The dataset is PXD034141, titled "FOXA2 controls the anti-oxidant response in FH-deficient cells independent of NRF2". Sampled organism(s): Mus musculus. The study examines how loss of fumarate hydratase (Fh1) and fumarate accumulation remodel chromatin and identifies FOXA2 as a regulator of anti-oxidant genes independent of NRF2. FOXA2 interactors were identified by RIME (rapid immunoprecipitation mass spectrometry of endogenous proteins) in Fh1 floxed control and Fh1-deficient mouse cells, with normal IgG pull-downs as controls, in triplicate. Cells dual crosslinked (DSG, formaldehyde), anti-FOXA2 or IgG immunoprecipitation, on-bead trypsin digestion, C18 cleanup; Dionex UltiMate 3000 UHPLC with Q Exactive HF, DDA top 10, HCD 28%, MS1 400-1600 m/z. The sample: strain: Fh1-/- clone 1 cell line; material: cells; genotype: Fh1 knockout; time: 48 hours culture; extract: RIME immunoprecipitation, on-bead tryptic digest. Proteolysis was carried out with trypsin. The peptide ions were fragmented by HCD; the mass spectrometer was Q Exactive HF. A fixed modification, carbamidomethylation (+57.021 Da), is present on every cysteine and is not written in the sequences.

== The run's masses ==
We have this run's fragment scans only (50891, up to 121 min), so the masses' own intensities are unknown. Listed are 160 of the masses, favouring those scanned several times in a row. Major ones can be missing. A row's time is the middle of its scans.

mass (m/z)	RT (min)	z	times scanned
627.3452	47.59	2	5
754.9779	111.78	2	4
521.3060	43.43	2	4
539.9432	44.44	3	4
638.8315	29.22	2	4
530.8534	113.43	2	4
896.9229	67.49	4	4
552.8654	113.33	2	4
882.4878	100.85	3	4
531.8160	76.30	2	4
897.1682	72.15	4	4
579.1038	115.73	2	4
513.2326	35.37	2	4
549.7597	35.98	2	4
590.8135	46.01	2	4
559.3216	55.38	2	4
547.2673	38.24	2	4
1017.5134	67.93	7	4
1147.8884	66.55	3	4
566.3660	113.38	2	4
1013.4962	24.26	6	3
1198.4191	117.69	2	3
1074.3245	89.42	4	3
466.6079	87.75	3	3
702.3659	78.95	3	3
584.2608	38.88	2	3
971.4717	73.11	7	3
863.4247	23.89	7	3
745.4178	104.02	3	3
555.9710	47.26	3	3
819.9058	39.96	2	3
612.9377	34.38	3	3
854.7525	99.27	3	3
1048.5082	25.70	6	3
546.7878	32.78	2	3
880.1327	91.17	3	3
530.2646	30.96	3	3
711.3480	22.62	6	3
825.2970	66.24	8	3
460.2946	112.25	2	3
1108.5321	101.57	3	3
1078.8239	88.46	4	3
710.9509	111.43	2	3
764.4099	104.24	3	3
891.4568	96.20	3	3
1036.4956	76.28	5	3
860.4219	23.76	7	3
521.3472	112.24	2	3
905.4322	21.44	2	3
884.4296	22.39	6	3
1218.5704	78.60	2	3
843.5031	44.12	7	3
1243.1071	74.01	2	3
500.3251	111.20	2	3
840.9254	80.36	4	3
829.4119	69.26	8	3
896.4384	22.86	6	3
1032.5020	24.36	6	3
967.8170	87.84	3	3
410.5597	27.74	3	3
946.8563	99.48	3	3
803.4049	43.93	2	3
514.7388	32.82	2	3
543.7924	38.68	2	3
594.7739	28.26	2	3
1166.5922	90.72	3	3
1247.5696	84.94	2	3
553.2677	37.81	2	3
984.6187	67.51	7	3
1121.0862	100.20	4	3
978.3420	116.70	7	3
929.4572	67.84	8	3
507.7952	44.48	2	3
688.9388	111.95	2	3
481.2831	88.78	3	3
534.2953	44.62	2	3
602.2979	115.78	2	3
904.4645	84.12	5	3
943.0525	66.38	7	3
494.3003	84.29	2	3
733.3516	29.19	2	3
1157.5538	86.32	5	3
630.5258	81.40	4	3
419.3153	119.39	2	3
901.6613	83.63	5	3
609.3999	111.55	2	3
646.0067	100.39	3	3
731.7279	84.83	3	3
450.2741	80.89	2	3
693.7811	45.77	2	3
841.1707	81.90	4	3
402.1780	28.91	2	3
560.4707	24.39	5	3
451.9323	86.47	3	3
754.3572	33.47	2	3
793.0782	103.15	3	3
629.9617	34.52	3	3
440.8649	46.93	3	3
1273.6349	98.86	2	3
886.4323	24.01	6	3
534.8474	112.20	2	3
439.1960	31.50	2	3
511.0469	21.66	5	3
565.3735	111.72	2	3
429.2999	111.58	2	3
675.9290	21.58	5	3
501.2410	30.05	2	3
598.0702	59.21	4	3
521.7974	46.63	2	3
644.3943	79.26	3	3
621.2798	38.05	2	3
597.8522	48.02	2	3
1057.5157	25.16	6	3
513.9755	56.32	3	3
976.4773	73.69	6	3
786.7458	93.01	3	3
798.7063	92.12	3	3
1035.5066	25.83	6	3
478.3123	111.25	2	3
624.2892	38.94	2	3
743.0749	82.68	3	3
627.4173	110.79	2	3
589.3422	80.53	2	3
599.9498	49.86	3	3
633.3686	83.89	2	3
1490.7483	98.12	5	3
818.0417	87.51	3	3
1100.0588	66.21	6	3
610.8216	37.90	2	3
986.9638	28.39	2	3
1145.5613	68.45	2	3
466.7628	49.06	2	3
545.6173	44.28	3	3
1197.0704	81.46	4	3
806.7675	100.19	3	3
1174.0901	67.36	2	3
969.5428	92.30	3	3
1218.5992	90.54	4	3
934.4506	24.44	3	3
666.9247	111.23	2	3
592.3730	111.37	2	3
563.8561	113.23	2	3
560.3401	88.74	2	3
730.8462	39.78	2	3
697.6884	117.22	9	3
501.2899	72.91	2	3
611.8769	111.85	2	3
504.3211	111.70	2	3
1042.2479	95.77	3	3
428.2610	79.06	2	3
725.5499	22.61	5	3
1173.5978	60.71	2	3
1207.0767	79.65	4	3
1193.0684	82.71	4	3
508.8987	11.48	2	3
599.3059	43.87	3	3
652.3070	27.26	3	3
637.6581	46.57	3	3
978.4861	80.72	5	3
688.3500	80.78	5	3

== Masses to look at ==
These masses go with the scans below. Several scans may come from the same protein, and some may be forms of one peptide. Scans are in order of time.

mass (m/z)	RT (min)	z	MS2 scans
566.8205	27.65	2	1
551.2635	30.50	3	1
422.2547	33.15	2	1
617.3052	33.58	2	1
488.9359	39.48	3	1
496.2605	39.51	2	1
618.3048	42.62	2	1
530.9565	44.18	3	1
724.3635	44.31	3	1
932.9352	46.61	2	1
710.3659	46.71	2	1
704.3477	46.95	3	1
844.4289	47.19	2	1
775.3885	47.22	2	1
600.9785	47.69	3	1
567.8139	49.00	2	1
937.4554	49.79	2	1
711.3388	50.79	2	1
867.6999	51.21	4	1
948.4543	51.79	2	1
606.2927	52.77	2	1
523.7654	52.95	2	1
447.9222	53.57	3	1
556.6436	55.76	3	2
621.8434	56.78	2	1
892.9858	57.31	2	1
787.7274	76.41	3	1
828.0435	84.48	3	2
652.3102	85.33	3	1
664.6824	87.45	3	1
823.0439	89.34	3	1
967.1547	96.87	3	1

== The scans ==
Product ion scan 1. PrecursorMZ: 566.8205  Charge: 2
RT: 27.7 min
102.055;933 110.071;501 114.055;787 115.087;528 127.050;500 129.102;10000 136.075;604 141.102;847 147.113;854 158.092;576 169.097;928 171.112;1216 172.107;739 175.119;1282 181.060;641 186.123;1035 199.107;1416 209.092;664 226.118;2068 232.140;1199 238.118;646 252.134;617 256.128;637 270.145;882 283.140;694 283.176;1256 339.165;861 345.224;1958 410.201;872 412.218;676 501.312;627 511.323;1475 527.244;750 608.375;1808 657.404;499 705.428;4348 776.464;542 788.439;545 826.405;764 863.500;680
Labelled peaks: 147.113 is y1; 511.323 is y5; 608.375 is y6; 705.428 is y7; 776.464 is y8; 863.500 is y9; 199.107 is b2; 270.145 is b3; 129.102 is y1-H2O; 252.134 is b3-H2O; 339.165 is b4-H2O; 410.201 is b5-H2O; 171.112 is a2; 238.118 is internal PAS-H2O; 256.128 is internal PAS
Rank 1: TPASAPPPPVAK (99%)

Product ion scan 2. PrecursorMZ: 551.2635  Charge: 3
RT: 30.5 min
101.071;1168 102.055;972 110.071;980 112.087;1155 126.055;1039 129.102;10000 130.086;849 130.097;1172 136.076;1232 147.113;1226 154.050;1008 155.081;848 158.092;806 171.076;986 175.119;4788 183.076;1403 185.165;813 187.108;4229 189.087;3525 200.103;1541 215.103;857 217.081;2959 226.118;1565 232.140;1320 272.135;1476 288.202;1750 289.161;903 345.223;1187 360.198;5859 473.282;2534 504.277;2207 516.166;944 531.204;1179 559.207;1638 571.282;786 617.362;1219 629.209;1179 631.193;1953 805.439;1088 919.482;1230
Labelled peaks: 175.119 is y1; 288.202 is y2; 504.277 is y4; 617.362 is y5; 805.439 is y7; 919.482 is y8; 217.081 is b2; 158.092 is y1-NH3; 189.087 is a2; 102.055 is imm E; 112.087 is imm R-NH3
Rank 1: SEADSDKNSTISELR (99%)

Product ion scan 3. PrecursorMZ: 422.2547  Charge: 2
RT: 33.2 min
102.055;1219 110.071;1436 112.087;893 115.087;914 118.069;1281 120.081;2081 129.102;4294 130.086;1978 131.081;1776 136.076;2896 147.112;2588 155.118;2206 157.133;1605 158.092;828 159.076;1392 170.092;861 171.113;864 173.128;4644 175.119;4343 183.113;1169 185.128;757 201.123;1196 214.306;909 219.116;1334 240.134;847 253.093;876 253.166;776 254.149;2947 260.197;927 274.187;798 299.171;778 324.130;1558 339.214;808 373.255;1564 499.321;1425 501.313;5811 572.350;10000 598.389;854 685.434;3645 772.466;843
Labelled peaks: 175.119 is y1; 274.187 is y2; 373.255 is y3; 501.313 is y4; 572.350 is y5; 685.434 is y6; 772.466 is y7; 159.076 is b2; 158.092 is y1-NH3; 254.149 is b3-H2O; 131.081 is a2; 157.133 is internal LA-CO; 173.128 is internal SL-CO; 183.113 is internal SL-H2O; 185.128 is internal LA; 201.123 is internal SL; 299.171 is internal AQV; 112.087 is imm R-NH3
Rank 1: ASLAQVVR (99%)

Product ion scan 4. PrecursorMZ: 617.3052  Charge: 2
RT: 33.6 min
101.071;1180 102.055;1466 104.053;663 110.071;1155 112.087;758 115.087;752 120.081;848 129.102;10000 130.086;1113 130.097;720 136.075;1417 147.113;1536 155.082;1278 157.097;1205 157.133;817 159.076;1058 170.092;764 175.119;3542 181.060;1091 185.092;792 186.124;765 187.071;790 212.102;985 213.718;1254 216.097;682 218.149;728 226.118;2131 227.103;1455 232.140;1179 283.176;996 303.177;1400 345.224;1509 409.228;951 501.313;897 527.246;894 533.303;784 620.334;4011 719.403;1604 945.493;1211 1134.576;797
Labelled peaks: 175.119 is y1; 533.303 is y5; 620.334 is y6; 719.403 is y7; 945.493 is y9; 102.055 is imm E; 112.087 is imm R-NH3
Rank 1: SSGGPEVSALSSR (90%)

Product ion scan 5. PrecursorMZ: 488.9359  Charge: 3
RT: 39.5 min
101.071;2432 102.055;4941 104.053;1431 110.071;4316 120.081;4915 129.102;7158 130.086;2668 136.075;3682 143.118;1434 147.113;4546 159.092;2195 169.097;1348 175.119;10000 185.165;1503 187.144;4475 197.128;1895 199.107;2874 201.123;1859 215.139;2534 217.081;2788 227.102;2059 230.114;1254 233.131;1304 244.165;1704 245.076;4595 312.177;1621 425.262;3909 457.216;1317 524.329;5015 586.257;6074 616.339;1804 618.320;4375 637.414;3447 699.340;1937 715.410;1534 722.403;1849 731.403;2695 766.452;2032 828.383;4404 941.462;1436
Labelled peaks: 175.119 is y1; 312.177 is y2; 425.262 is y3; 524.329 is y4; 637.414 is y5; 766.452 is y6; 457.216 is b4; 586.257 is b5; 699.340 is b6; 828.383 is b7; 941.462 is b8; 101.071 is imm Q; 102.055 is imm E; 110.071 is imm H
Rank 1: GRDQEIELVIHR (99%)

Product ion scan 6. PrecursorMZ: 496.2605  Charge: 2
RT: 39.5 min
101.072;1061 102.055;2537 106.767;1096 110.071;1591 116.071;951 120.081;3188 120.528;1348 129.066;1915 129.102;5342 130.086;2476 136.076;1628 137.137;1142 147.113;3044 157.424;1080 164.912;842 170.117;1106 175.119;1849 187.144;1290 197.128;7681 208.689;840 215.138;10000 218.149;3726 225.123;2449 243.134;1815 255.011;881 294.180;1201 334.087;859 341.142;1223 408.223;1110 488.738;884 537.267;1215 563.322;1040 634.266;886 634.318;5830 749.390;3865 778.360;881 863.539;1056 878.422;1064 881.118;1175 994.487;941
Labelled peaks: 147.113 is y1; 218.149 is y2; 563.322 is y5; 749.390 is y7; 878.422 is y8; 243.134 is b2; 129.102 is y1-H2O; 130.086 is y1-NH3; 225.123 is b2-H2O; 215.138 is a2; 102.055 is imm E
Rank 1: LEADMTLAK (99%)

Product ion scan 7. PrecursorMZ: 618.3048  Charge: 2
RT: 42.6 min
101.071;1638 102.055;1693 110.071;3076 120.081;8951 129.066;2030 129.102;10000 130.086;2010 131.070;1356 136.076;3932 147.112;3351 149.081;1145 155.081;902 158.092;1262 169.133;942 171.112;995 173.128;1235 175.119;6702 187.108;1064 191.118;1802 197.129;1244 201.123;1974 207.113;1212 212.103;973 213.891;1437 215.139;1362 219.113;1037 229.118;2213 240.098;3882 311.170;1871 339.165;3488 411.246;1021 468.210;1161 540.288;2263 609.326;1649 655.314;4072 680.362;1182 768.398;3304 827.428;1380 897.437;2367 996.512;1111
Labelled peaks: 175.119 is y1; 411.246 is y3; 540.288 is y4; 655.314 is y5; 768.398 is y6; 897.437 is y7; 996.512 is y8; 240.098 is b2; 339.165 is b3; 468.210 is b4; 158.092 is y1-NH3; 212.103 is a2; 311.170 is a3; 101.071 is imm Q; 102.055 is imm E; 110.071 is imm H
Rank 1: [Gln->pyro-Glu]-QQVELDEVHR (99%)

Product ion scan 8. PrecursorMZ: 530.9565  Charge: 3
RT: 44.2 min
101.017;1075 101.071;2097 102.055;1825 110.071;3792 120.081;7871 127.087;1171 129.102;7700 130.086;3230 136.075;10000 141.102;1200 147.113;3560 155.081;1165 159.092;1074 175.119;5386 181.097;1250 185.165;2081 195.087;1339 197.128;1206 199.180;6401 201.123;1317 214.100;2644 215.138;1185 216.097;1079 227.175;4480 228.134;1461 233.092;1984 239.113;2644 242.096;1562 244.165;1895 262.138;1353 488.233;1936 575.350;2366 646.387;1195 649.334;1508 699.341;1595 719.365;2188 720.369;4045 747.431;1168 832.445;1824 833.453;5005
Labelled peaks: 175.119 is y1; 575.350 is y5; 646.387 is y6; 747.431 is y7; 185.165 is a2; 101.071 is imm Q
Rank 1: VLQDSTAQTASTLVR with an M+1 precursor (80%)

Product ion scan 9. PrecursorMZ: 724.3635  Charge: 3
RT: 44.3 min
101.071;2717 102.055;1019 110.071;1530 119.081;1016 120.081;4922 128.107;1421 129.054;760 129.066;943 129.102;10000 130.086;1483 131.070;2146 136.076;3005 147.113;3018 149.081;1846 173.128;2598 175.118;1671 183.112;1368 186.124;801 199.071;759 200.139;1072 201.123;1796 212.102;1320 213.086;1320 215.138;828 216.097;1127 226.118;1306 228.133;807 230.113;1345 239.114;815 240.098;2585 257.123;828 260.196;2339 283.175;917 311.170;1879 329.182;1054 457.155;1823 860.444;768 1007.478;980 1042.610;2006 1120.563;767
Labelled peaks: 147.113 is y1; 260.196 is y2; 1042.610 is y9; 201.123 is b2; 329.182 is b3; 129.102 is y1-H2O; 130.086 is y1-NH3; 183.112 is b2-H2O; 311.170 is b3-H2O; 173.128 is a2; 457.155 is internal PDED; 101.071 is imm Q; 102.055 is imm E
Rank 1: VTQQESPDEDPSKDELILK (90%)

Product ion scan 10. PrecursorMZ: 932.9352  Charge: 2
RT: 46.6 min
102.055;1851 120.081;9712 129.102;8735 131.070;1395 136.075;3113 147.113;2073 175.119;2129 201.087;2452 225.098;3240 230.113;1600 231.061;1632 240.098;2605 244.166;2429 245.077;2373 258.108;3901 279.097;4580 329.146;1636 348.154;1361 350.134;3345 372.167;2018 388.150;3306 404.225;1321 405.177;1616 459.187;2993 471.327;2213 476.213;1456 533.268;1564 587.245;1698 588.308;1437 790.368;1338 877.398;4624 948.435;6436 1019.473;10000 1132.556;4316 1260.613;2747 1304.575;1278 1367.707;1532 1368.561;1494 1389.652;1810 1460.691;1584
Labelled peaks: 175.119 is y1; 404.225 is y3; 533.268 is y4; 790.368 is y6; 877.398 is y7; 948.435 is y8; 1019.473 is y9; 1132.556 is y10; 1260.613 is y11; 1389.652 is y12; 1460.691 is y13; 258.108 is b2; 405.177 is b3; 476.213 is b4; 240.098 is b2-H2O; 388.150 is b3-NH3; 459.187 is b4-NH3; 587.245 is b5-H2O; 230.113 is a2; 201.087 is internal AE; 329.146 is internal AEQ; 348.154 is internal EFA; 102.055 is imm E; 120.081 is imm F
Rank 1: QEFAEQLAASQEETQR (99%)

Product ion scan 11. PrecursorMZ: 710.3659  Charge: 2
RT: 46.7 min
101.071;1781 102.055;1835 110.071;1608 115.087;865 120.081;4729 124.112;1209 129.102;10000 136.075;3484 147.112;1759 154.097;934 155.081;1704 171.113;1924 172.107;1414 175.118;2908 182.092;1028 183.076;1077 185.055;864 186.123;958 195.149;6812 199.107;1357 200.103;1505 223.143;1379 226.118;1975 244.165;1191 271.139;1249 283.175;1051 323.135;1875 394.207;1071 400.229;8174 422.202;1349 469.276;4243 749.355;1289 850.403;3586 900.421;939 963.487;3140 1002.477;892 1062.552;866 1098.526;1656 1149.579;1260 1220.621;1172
Labelled peaks: 175.118 is y1; 400.229 is y3; 749.355 is y6; 850.403 is y7; 963.487 is y8; 1062.552 is y9; 1149.579 is y10; 1220.621 is y11; 200.103 is b2; 271.139 is b3; 182.092 is b2-H2O; 183.076 is b2-NH3; 1002.477 is b10-H2O; 101.071 is a1; 172.107 is a2; 226.118 is internal PQ; 120.081 is imm F
Rank 1: QAASVITFSDPQR (99%)

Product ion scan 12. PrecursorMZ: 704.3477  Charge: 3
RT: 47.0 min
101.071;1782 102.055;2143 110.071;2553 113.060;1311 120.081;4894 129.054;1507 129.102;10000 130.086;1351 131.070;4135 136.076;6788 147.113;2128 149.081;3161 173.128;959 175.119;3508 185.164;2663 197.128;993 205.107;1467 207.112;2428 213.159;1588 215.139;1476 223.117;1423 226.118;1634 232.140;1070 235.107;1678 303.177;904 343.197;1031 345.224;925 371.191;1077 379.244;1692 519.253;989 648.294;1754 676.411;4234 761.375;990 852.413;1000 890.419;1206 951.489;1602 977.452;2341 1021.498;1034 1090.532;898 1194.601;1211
Labelled peaks: 175.119 is y1; 519.253 is y4; 648.294 is y5; 761.375 is y6; 890.419 is y7; 977.452 is y8; 1090.532 is y9; 1021.498 is b8; 120.081 is b2-NH3++; 852.413 is b14-NH3++; 371.191 is internal LEQ; 101.071 is imm Q; 102.055 is imm E; 136.076 is imm Y
Rank 1: VRDKYETELSELEQSER (90%)

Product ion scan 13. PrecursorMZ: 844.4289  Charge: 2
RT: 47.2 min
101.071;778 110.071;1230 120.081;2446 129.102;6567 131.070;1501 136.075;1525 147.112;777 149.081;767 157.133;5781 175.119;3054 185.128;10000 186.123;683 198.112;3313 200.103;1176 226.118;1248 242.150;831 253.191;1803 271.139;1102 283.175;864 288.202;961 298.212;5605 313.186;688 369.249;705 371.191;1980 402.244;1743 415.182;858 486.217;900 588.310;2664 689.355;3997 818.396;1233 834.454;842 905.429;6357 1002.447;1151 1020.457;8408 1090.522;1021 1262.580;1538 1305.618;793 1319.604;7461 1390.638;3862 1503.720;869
Labelled peaks: 175.119 is y1; 288.202 is y2; 402.244 is y3; 588.310 is y5; 689.355 is y6; 818.396 is y7; 905.429 is y8; 1020.457 is y9; 1262.580 is y10; 1319.604 is y11; 1390.638 is y12; 1503.720 is y13; 185.128 is b2; 298.212 is b3; 369.249 is b4; 1002.447 is y9-H2O; 157.133 is a2; 242.150 is internal LAG; 371.191 is internal AGK[Glutaryl]; 415.182 is internal GK[Glutaryl]D; 486.217 is internal AGK[Glutaryl]D
Rank 1: ALLAGK[Glutaryl]DSETGENIR (90%)

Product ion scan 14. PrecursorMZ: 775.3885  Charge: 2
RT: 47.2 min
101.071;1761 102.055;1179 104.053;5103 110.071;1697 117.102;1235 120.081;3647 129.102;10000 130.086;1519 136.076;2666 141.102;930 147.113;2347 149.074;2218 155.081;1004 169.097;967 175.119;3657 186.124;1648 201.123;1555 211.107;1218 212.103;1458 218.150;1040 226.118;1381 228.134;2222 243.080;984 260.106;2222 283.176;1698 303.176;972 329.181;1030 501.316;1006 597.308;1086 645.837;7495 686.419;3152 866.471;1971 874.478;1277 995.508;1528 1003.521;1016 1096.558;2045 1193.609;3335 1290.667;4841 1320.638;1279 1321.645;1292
Labelled peaks: 175.119 is y1; 866.471 is y7; 995.508 is y8; 1096.558 is y9; 1193.609 is y10; 597.308 is y10++; 1290.667 is y11; 645.837 is y11++; 260.106 is b2; 243.080 is b2-NH3; 201.123 is internal VT; 226.118 is internal QP; 228.134 is internal QV; 329.181 is internal QVT; 101.071 is imm Q; 102.055 is imm E; 104.053 is imm M; 136.076 is imm Y
Rank 1: MQPPTESQVTYLR (99%)

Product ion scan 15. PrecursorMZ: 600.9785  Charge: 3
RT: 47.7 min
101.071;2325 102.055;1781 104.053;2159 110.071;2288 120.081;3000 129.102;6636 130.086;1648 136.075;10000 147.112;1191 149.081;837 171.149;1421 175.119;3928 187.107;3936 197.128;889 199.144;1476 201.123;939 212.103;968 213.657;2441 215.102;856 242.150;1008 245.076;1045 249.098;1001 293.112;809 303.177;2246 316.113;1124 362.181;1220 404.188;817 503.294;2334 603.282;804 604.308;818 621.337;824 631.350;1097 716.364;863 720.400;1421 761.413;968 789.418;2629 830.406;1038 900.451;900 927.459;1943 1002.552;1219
Labelled peaks: 175.119 is y1; 503.294 is y4; 631.350 is y5; 789.418 is y7; 621.337 is b5; 720.400 is b6; 900.451 is y8-H2O; 249.098 is b2-NH3; 362.181 is b3-NH3; 604.308 is b5-NH3; 101.071 is a1; 242.150 is internal QL; 293.112 is internal YE; 102.055 is imm E; 110.071 is imm H; 136.075 is imm Y
Rank 1: QHLLEVYEGTQSQLR (90%)

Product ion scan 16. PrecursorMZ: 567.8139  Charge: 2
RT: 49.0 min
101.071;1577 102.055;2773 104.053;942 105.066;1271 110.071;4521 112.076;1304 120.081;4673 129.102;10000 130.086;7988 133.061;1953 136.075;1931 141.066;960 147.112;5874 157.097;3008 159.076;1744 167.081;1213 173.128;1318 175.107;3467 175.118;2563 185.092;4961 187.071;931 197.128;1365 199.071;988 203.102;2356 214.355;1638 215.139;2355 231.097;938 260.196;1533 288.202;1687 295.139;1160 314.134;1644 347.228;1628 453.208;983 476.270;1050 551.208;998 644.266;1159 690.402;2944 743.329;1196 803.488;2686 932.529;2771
Labelled peaks: 147.112 is y1; 260.196 is y2; 347.228 is y3; 476.270 is y4; 690.402 is y6; 803.488 is y7; 932.529 is y8; 203.102 is b2; 129.102 is y1-H2O; 130.086 is y1-NH3; 185.092 is b2-H2O; 314.134 is b3-H2O; 175.107 is a2; 197.128 is internal IT-H2O; 215.139 is internal IT; 231.097 is internal TE; 102.055 is imm E
Rank 1: TTEITLESLK (99%)

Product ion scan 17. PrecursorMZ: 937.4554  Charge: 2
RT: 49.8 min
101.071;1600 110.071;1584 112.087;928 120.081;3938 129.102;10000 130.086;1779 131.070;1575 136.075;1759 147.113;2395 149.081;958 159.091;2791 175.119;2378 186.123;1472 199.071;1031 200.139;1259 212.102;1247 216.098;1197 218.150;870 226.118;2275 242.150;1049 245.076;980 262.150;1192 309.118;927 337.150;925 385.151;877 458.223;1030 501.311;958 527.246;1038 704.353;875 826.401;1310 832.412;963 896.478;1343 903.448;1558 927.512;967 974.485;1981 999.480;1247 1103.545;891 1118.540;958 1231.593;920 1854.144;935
Labelled peaks: 147.113 is y1; 704.353 is y6; 832.412 is y8; 903.448 is y9; 974.485 is y10; 1231.593 is y12; 216.098 is b2; 129.102 is y1-H2O; 130.086 is y1-NH3; 458.223 is y4-NH3; 199.071 is b2-NH3; 385.151 is b3-NH3; 101.071 is a1; 159.091 is imm W
Rank 1: QSWLQEQAAGATQQAEK (90%)

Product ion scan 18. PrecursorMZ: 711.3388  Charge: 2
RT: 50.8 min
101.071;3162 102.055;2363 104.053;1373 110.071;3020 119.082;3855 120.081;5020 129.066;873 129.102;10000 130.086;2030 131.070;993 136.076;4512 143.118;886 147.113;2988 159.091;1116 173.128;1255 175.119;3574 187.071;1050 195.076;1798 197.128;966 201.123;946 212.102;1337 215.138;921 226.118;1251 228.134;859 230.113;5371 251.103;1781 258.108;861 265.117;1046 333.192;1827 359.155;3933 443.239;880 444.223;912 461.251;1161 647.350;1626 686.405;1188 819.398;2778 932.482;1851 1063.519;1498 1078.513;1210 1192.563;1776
Labelled peaks: 147.113 is y1; 333.192 is y2; 461.251 is y3; 647.350 is y5; 819.398 is y7; 932.482 is y8; 1063.519 is y9; 1192.563 is y10; 230.113 is b2; 359.155 is b3; 129.102 is y1-H2O; 130.086 is y1-NH3; 443.239 is y3-H2O; 444.223 is y3-NH3; 212.102 is b2-H2O; 101.071 is imm Q; 102.055 is imm E; 104.053 is imm M; 159.091 is imm W
Rank 1: TQEMLGDSVQWK (99%)

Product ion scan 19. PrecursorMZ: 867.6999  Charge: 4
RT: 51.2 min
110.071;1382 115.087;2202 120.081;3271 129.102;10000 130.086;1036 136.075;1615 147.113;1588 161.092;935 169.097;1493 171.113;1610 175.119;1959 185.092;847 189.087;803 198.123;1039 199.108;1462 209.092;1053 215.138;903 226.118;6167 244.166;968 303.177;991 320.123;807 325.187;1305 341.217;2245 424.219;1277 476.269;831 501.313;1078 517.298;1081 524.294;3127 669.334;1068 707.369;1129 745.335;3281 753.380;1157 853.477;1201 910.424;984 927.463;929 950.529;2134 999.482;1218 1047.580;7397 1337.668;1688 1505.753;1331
Labelled peaks: 147.113 is y1; 244.166 is y2; 341.217 is y3; 171.113 is y3++; 853.477 is y9; 950.529 is y10; 1047.580 is y11; 524.294 is y11++; 189.087 is b2; 910.424 is b9; 129.102 is y1-H2O; 130.086 is y1-NH3; 161.092 is a2; 424.219 is internal PTPQ; 110.071 is imm H
Rank 1: TSTGTEPVHPPPAPSGINSPAPTPQPPPSGISAPPK with an M+2 precursor (55%)

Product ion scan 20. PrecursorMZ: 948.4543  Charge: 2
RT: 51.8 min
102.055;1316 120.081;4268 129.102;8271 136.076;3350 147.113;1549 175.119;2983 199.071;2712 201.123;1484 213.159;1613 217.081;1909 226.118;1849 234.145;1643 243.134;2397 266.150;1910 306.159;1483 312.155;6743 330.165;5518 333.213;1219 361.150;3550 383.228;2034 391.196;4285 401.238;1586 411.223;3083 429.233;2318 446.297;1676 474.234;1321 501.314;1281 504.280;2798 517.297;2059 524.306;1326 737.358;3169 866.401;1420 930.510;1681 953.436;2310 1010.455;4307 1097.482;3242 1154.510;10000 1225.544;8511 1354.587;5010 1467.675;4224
Labelled peaks: 175.119 is y1; 306.159 is y2; 737.358 is y7; 866.401 is y8; 953.436 is y9; 1010.455 is y10; 1097.482 is y11; 1154.510 is y12; 1225.544 is y13; 1354.587 is y14; 1467.675 is y15; 217.081 is b2; 330.165 is b3; 429.233 is b4; 199.071 is b2-H2O; 312.155 is b3-H2O; 411.223 is b4-H2O; 524.306 is b5-H2O; 102.055 is a1; 401.238 is a4; 201.123 is internal SL; 213.159 is internal LV; 243.134 is internal LE
Rank 1: ESLVLEAGSGSEGSTSVMR (99%)

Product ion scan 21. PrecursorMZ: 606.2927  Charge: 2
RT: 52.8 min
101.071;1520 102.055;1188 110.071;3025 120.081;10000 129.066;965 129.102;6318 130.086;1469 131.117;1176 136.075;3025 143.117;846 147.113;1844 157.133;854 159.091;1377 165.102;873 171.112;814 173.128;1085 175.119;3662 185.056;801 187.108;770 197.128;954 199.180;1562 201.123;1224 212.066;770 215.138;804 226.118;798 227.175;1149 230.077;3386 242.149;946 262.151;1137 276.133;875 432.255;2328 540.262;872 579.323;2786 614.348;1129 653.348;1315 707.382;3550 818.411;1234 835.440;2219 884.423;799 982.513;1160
Labelled peaks: 175.119 is y1; 262.151 is y2; 432.255 is y4; 579.323 is y5; 707.382 is y6; 835.440 is y7; 982.513 is y8; 230.077 is b2; 818.411 is y7-NH3; 540.262 is y9-NH3++; 212.066 is b2-H2O; 143.117 is internal GL-CO; 171.112 is internal GL; 173.128 is internal LS-CO; 201.123 is internal LS; 276.133 is internal FQ; 101.071 is imm Q; 120.081 is imm F
Rank 1: DNFQQFGLSR (99%)

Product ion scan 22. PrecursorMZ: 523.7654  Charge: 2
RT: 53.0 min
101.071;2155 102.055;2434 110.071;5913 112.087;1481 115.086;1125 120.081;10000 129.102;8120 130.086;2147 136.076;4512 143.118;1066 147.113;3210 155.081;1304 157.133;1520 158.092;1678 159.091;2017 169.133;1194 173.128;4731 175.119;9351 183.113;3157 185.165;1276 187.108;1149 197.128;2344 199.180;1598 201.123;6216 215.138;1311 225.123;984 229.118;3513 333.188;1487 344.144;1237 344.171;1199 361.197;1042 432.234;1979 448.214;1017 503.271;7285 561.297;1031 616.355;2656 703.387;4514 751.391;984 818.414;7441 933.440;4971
Labelled peaks: 175.119 is y1; 361.197 is y2; 432.234 is y3; 503.271 is y4; 616.355 is y5; 703.387 is y6; 818.414 is y7; 933.440 is y8; 229.118 is b2; 344.144 is b3; 158.092 is y1-NH3; 344.171 is y2-NH3; 201.123 is a2; 112.087 is imm R-NH3; 159.091 is imm W
Rank 1: LDDSLAAWR (99%)

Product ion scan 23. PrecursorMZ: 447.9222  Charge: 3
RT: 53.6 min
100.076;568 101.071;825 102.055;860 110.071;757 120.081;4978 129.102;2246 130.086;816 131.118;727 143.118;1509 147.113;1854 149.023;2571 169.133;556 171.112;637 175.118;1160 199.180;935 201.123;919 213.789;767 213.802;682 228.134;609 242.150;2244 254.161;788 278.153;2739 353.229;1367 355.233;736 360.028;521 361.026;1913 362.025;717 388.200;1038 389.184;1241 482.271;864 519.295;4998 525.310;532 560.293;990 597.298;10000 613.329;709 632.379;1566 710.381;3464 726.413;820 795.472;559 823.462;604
Labelled peaks: 147.113 is y1; 278.153 is y2; 519.295 is y4; 632.379 is y5; 254.161 is b2; 353.229 is b3; 482.271 is b4; 597.298 is b5; 710.381 is b6; 823.462 is b7; 129.102 is y1-H2O; 130.086 is y1-NH3; 388.200 is y3-H2O; 389.184 is y3-NH3; 795.472 is a7; 242.150 is internal LQ; 355.233 is internal ILQ; 101.071 is imm Q; 102.055 is imm E
Rank 1: RPVEDLILQMK (99%)

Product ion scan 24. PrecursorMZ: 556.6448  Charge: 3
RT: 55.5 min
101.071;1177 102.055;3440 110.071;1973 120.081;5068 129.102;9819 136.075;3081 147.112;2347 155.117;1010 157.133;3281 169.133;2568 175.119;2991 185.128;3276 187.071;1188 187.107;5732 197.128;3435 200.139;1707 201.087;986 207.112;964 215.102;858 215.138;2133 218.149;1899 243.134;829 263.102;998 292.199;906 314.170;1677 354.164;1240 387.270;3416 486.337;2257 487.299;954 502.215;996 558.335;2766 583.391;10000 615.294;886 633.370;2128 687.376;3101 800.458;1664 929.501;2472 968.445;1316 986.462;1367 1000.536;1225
Labelled peaks: 175.119 is y1; 387.270 is y3; 486.337 is y4; 583.391 is y5; 292.199 is y5++; 243.134 is b2; 986.462 is b8; 354.164 is b3-H2O; 968.445 is b8-H2O; 102.055 is a1; 215.138 is a2; 502.215 is internal KDEE
Rank 1: ELELKDEEVPVIVR (90%)

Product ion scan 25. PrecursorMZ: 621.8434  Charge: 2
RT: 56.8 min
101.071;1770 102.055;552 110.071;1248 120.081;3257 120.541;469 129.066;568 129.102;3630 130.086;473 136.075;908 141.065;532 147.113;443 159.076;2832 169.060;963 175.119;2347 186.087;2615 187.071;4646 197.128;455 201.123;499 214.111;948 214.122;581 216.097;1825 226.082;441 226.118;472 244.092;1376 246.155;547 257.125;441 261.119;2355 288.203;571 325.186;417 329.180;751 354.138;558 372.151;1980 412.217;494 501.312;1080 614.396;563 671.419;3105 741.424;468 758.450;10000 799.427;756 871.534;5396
Labelled peaks: 175.119 is y1; 288.203 is y2; 501.312 is y4; 614.396 is y5; 671.419 is y6; 758.450 is y7; 871.534 is y8; 187.071 is b2; 244.092 is b3; 372.151 is b4; 741.424 is y7-NH3; 169.060 is b2-H2O; 226.082 is b3-H2O; 354.138 is b4-H2O; 159.076 is a2; 216.097 is a3; 129.066 is internal AG; 186.087 is internal GQ; 201.123 is internal IS; 257.125 is internal AGQ; 329.180 is internal QIS; 101.071 is imm Q
Rank 1: DAGQISGLNVLR (99%)

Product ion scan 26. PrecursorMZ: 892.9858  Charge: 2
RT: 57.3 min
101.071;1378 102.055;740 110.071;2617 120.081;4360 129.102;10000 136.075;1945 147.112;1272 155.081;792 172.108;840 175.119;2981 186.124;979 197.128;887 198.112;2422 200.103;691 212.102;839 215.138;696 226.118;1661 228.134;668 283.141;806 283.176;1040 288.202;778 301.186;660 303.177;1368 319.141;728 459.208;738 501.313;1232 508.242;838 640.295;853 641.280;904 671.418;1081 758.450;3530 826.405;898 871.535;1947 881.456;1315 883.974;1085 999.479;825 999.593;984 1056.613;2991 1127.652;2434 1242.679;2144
Against scan 25, this peptide measures about 542.28 Da heavier. Recurring here: scan 25's y1, y2, y4, y6, y7 and y8.
Labelled peaks: 175.119 is y1; 288.202 is y2; 501.313 is y4; 671.418 is y6; 758.450 is y7; 871.535 is y8; 999.593 is y9; 1056.613 is y10; 1127.652 is y11; 1242.679 is y12; 200.103 is b2; 283.141 is b3-H2O; 101.071 is a1; 172.108 is a2; 883.974 is parent-H2O++; 228.134 is internal LN
Rank 1: QATK[GG]DAGQISGLNVLR (90%)

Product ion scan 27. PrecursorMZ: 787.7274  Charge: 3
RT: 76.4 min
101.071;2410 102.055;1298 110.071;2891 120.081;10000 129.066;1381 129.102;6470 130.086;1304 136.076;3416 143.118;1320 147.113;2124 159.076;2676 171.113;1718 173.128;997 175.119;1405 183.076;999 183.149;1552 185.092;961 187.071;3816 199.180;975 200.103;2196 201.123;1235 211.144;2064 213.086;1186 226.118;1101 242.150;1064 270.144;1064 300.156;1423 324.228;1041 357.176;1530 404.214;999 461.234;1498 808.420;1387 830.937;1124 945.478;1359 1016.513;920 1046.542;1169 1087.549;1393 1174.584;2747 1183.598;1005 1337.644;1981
Labelled peaks: 147.113 is y1; 404.214 is y4; 461.234 is y5; 808.420 is y8; 945.478 is y9; 1016.513 is y10; 1087.549 is y11; 1174.584 is y12; 1337.644 is y13; 830.937 is y16++; 187.071 is b2; 300.156 is b3; 357.176 is b4; 129.102 is y1-H2O; 130.086 is y1-NH3; 159.076 is a2; 101.071 is internal GA-CO; 129.066 is internal GA; 143.118 is internal LG-CO; 171.113 is internal LG; 183.149 is internal PL-CO; 211.144 is internal PL; 242.150 is internal ALG; 324.228 is internal PLL; 102.055 is imm E; 110.071 is imm H; 120.081 is imm F; 136.076 is imm Y
Rank 1: DALGAGSEPLLYSAAHSFLGGAEK (99%)

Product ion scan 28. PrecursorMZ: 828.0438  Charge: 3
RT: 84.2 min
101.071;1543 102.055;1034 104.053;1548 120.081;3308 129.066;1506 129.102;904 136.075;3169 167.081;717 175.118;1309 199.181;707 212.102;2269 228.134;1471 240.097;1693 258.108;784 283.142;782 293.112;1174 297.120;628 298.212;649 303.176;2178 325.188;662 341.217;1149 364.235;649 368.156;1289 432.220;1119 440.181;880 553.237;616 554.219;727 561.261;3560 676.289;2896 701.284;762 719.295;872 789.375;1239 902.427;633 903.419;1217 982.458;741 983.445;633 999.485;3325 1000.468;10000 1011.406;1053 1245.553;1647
Labelled peaks: no ion series assigned
Rank 1: no peptide assigned

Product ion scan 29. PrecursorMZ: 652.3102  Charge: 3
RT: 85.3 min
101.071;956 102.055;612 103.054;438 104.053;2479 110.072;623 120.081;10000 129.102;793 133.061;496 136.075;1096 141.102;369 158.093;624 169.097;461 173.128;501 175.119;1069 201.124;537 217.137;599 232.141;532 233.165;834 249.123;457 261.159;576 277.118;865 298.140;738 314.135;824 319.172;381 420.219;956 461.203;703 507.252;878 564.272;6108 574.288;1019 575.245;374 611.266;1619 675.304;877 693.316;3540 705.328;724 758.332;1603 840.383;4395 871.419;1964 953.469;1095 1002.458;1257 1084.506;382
Labelled peaks: 175.119 is y1; 232.141 is y2; 319.172 is y3; 420.219 is y4; 507.252 is y5; 564.272 is y6; 693.316 is y7; 840.383 is y8; 953.469 is y9; 1084.506 is y10; 169.097 is b2; 298.140 is b3; 611.266 is b6; 758.332 is b7; 871.419 is b8; 1002.458 is b9; 158.093 is y1-NH3; 675.304 is y7-H2O; 141.102 is a2; 233.165 is internal FL-CO; 249.123 is internal FE-CO; 261.159 is internal FL; 277.118 is internal FE; 314.135 is internal PTD; 461.203 is internal PTDF; 574.288 is internal PTDFL; 705.328 is internal PTDFLM; 102.055 is imm E; 104.053 is imm M; 120.081 is imm F
Rank 1: PAEPTDFLMLFEGSTSGR (99%)

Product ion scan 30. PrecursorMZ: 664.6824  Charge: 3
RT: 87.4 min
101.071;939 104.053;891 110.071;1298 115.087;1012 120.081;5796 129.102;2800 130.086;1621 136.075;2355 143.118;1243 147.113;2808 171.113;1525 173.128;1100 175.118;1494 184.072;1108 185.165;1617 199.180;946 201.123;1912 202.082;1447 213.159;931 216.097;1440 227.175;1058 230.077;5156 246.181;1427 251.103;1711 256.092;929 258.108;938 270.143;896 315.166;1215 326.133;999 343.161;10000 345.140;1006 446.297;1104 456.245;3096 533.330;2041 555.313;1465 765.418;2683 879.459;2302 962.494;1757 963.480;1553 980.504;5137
Labelled peaks: 147.113 is y1; 246.181 is y2; 446.297 is y4; 533.330 is y5; 765.418 is y7; 879.459 is y8; 980.504 is y9; 230.077 is b2; 343.161 is b3; 456.245 is b4; 555.313 is b5; 129.102 is y1-H2O; 130.086 is y1-NH3; 962.494 is y9-H2O; 963.480 is y9-NH3; 326.133 is b3-NH3; 202.082 is a2; 315.166 is a3; 143.118 is internal VA-CO; 171.113 is internal VA; 173.128 is internal SI-CO; 185.165 is internal LV-CO; 199.180 is internal LL-CO; 201.123 is internal SI; 213.159 is internal LV; 216.097 is internal TN; 227.175 is internal LL; 258.108 is internal AAD; 345.140 is internal AADS; 104.053 is imm M
Rank 1: NDLLVAADSITNTMSSLVK (99%)

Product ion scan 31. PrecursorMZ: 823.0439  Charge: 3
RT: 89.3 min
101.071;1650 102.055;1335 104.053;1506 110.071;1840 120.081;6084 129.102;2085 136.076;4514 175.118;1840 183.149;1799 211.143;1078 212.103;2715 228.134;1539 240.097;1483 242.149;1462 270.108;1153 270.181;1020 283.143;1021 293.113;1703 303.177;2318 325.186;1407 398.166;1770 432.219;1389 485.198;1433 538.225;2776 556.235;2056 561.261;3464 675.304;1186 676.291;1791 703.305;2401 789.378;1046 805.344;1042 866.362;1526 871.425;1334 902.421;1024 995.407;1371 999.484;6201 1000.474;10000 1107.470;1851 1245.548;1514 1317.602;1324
Labelled peaks: no ion series assigned
Rank 1: not identified

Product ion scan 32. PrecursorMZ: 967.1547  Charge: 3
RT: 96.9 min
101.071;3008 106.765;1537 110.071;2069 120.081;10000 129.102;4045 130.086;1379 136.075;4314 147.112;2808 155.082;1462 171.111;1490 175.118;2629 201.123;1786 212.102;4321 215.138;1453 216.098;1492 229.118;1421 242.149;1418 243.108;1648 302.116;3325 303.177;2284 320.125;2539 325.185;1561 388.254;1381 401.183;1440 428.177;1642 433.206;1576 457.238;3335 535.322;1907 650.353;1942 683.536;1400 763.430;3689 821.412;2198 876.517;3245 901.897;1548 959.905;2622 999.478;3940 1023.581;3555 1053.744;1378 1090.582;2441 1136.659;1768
Labelled peaks: 147.112 is y1; 388.254 is y4; 535.322 is y5; 650.353 is y6; 763.430 is y7; 876.517 is y8; 1023.581 is y9; 1136.659 is y10; 320.125 is b3; 129.102 is y1-H2O; 130.086 is y1-NH3; 201.123 is y2-NH3; 302.116 is b3-H2O; 401.183 is b4-H2O; 171.111 is internal GL; 216.098 is internal SQ; 229.118 is internal ID; 242.149 is internal QL; 243.108 is internal NQ; 428.177 is internal PSQD; 433.206 is internal IDFG; 101.071 is imm Q; 120.081 is imm F
Rank 1: SMTVSPSQDPSFSGLNQLFLIDFGLAK (90%)

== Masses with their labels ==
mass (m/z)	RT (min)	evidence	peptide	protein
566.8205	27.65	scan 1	TPASAPPPPVAK	Dhx37
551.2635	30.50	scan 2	SEADSDKNSTISELR	Dsp
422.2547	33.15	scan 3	ASLAQVVR	Cep131
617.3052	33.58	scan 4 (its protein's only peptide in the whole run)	SSGGPEVSALSSR	Hjurp (rests on one peptide)
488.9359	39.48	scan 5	GRDQEIELVIHR	Cep131
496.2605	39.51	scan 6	LEADMTLAK	Cep131
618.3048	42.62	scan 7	[Gln->pyro-Glu]-QQVELDEVHR	Cep131
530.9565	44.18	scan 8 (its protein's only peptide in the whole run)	VLQDSTAQTASTLVR with an M+1 precursor (uncertain)	Hjurp, if the peptide is right (rests on one peptide)
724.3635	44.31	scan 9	VTQQESPDEDPSKDELILK	Cep152
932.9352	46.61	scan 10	QEFAEQLAASQEETQR	Cep131
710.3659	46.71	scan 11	QAASVITFSDPQR	Cep152
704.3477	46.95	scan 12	VRDKYETELSELEQSER	Cep131
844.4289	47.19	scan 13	ALLAGK[Glutaryl]DSETGENIR	Hspa9
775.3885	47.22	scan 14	MQPPTESQVTYLR	Dhx37
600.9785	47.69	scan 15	QHLLEVYEGTQSQLR	Cep152
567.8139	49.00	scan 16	TTEITLESLK	Cep152
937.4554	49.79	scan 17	QSWLQEQAAGATQQAEK	Cep152
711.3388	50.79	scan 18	TQEMLGDSVQWK	Cep152
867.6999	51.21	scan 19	TSTGTEPVHPPPAPSGINSPAPTPQPPPSGISAPPK with an M+2 precursor (uncertain)	Dhx37, if the peptide is right
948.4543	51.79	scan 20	ESLVLEAGSGSEGSTSVMR	Cep131
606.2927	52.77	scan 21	DNFQQFGLSR	Cep152
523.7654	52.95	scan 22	LDDSLAAWR	Cep152
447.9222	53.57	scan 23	RPVEDLILQMK	Dhx37
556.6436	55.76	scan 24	ELELKDEEVPVIVR	Cep152
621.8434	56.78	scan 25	DAGQISGLNVLR	Hspa9
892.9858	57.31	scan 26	QATK[GG]DAGQISGLNVLR	Hspa9
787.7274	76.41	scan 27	DALGAGSEPLLYSAAHSFLGGAEK	Cep152
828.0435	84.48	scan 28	unassigned	-
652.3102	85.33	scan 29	PAEPTDFLMLFEGSTSGR	Cep131
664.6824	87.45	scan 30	NDLLVAADSITNTMSSLVK	Dtnb
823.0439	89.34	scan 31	unassigned	-
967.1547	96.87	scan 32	SMTVSPSQDPSFSGLNQLFLIDFGLAK	Csnk1a1

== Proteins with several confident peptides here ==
- Scans 1, 14 and 23: 3 peptides of DEAH (Asp-Glu-Ala-His) box polypeptide 37 (Dhx37, Q6NZL1). These scans cover residues 217-228, 696-706 and 907-919 of its 1150 residues. Scan 19 may belong here too.
- Scans 3, 5, 6, 7, 10, 12, 20 and 29: 8 peptides of Centrosomal protein of 131 kDa (Cep131, Q62036). These scans cover residues 92-109, 534-552, 872-892, 906-922, 971-994 and 1006-1015 of its 1060 residues.
- Scans 9, 11, 15, 16, 17, 18, 21, 22, 24 and 27: 10 peptides of Centrosomal protein of 152 kDa (Cep152, A2AUM9). These scans cover residues 147-169, 321-330, 517-535, 689-703, 776-792, 810-818, 967-980, 1521-1544 and 1632-1643 of its 1736 residues.
- Scans 13, 25 and 26: 3 peptides of Stress-70 protein, mitochondrial (Hspa9, P38647). These scans cover residues 203-218 and 620-634 of its 679 residues.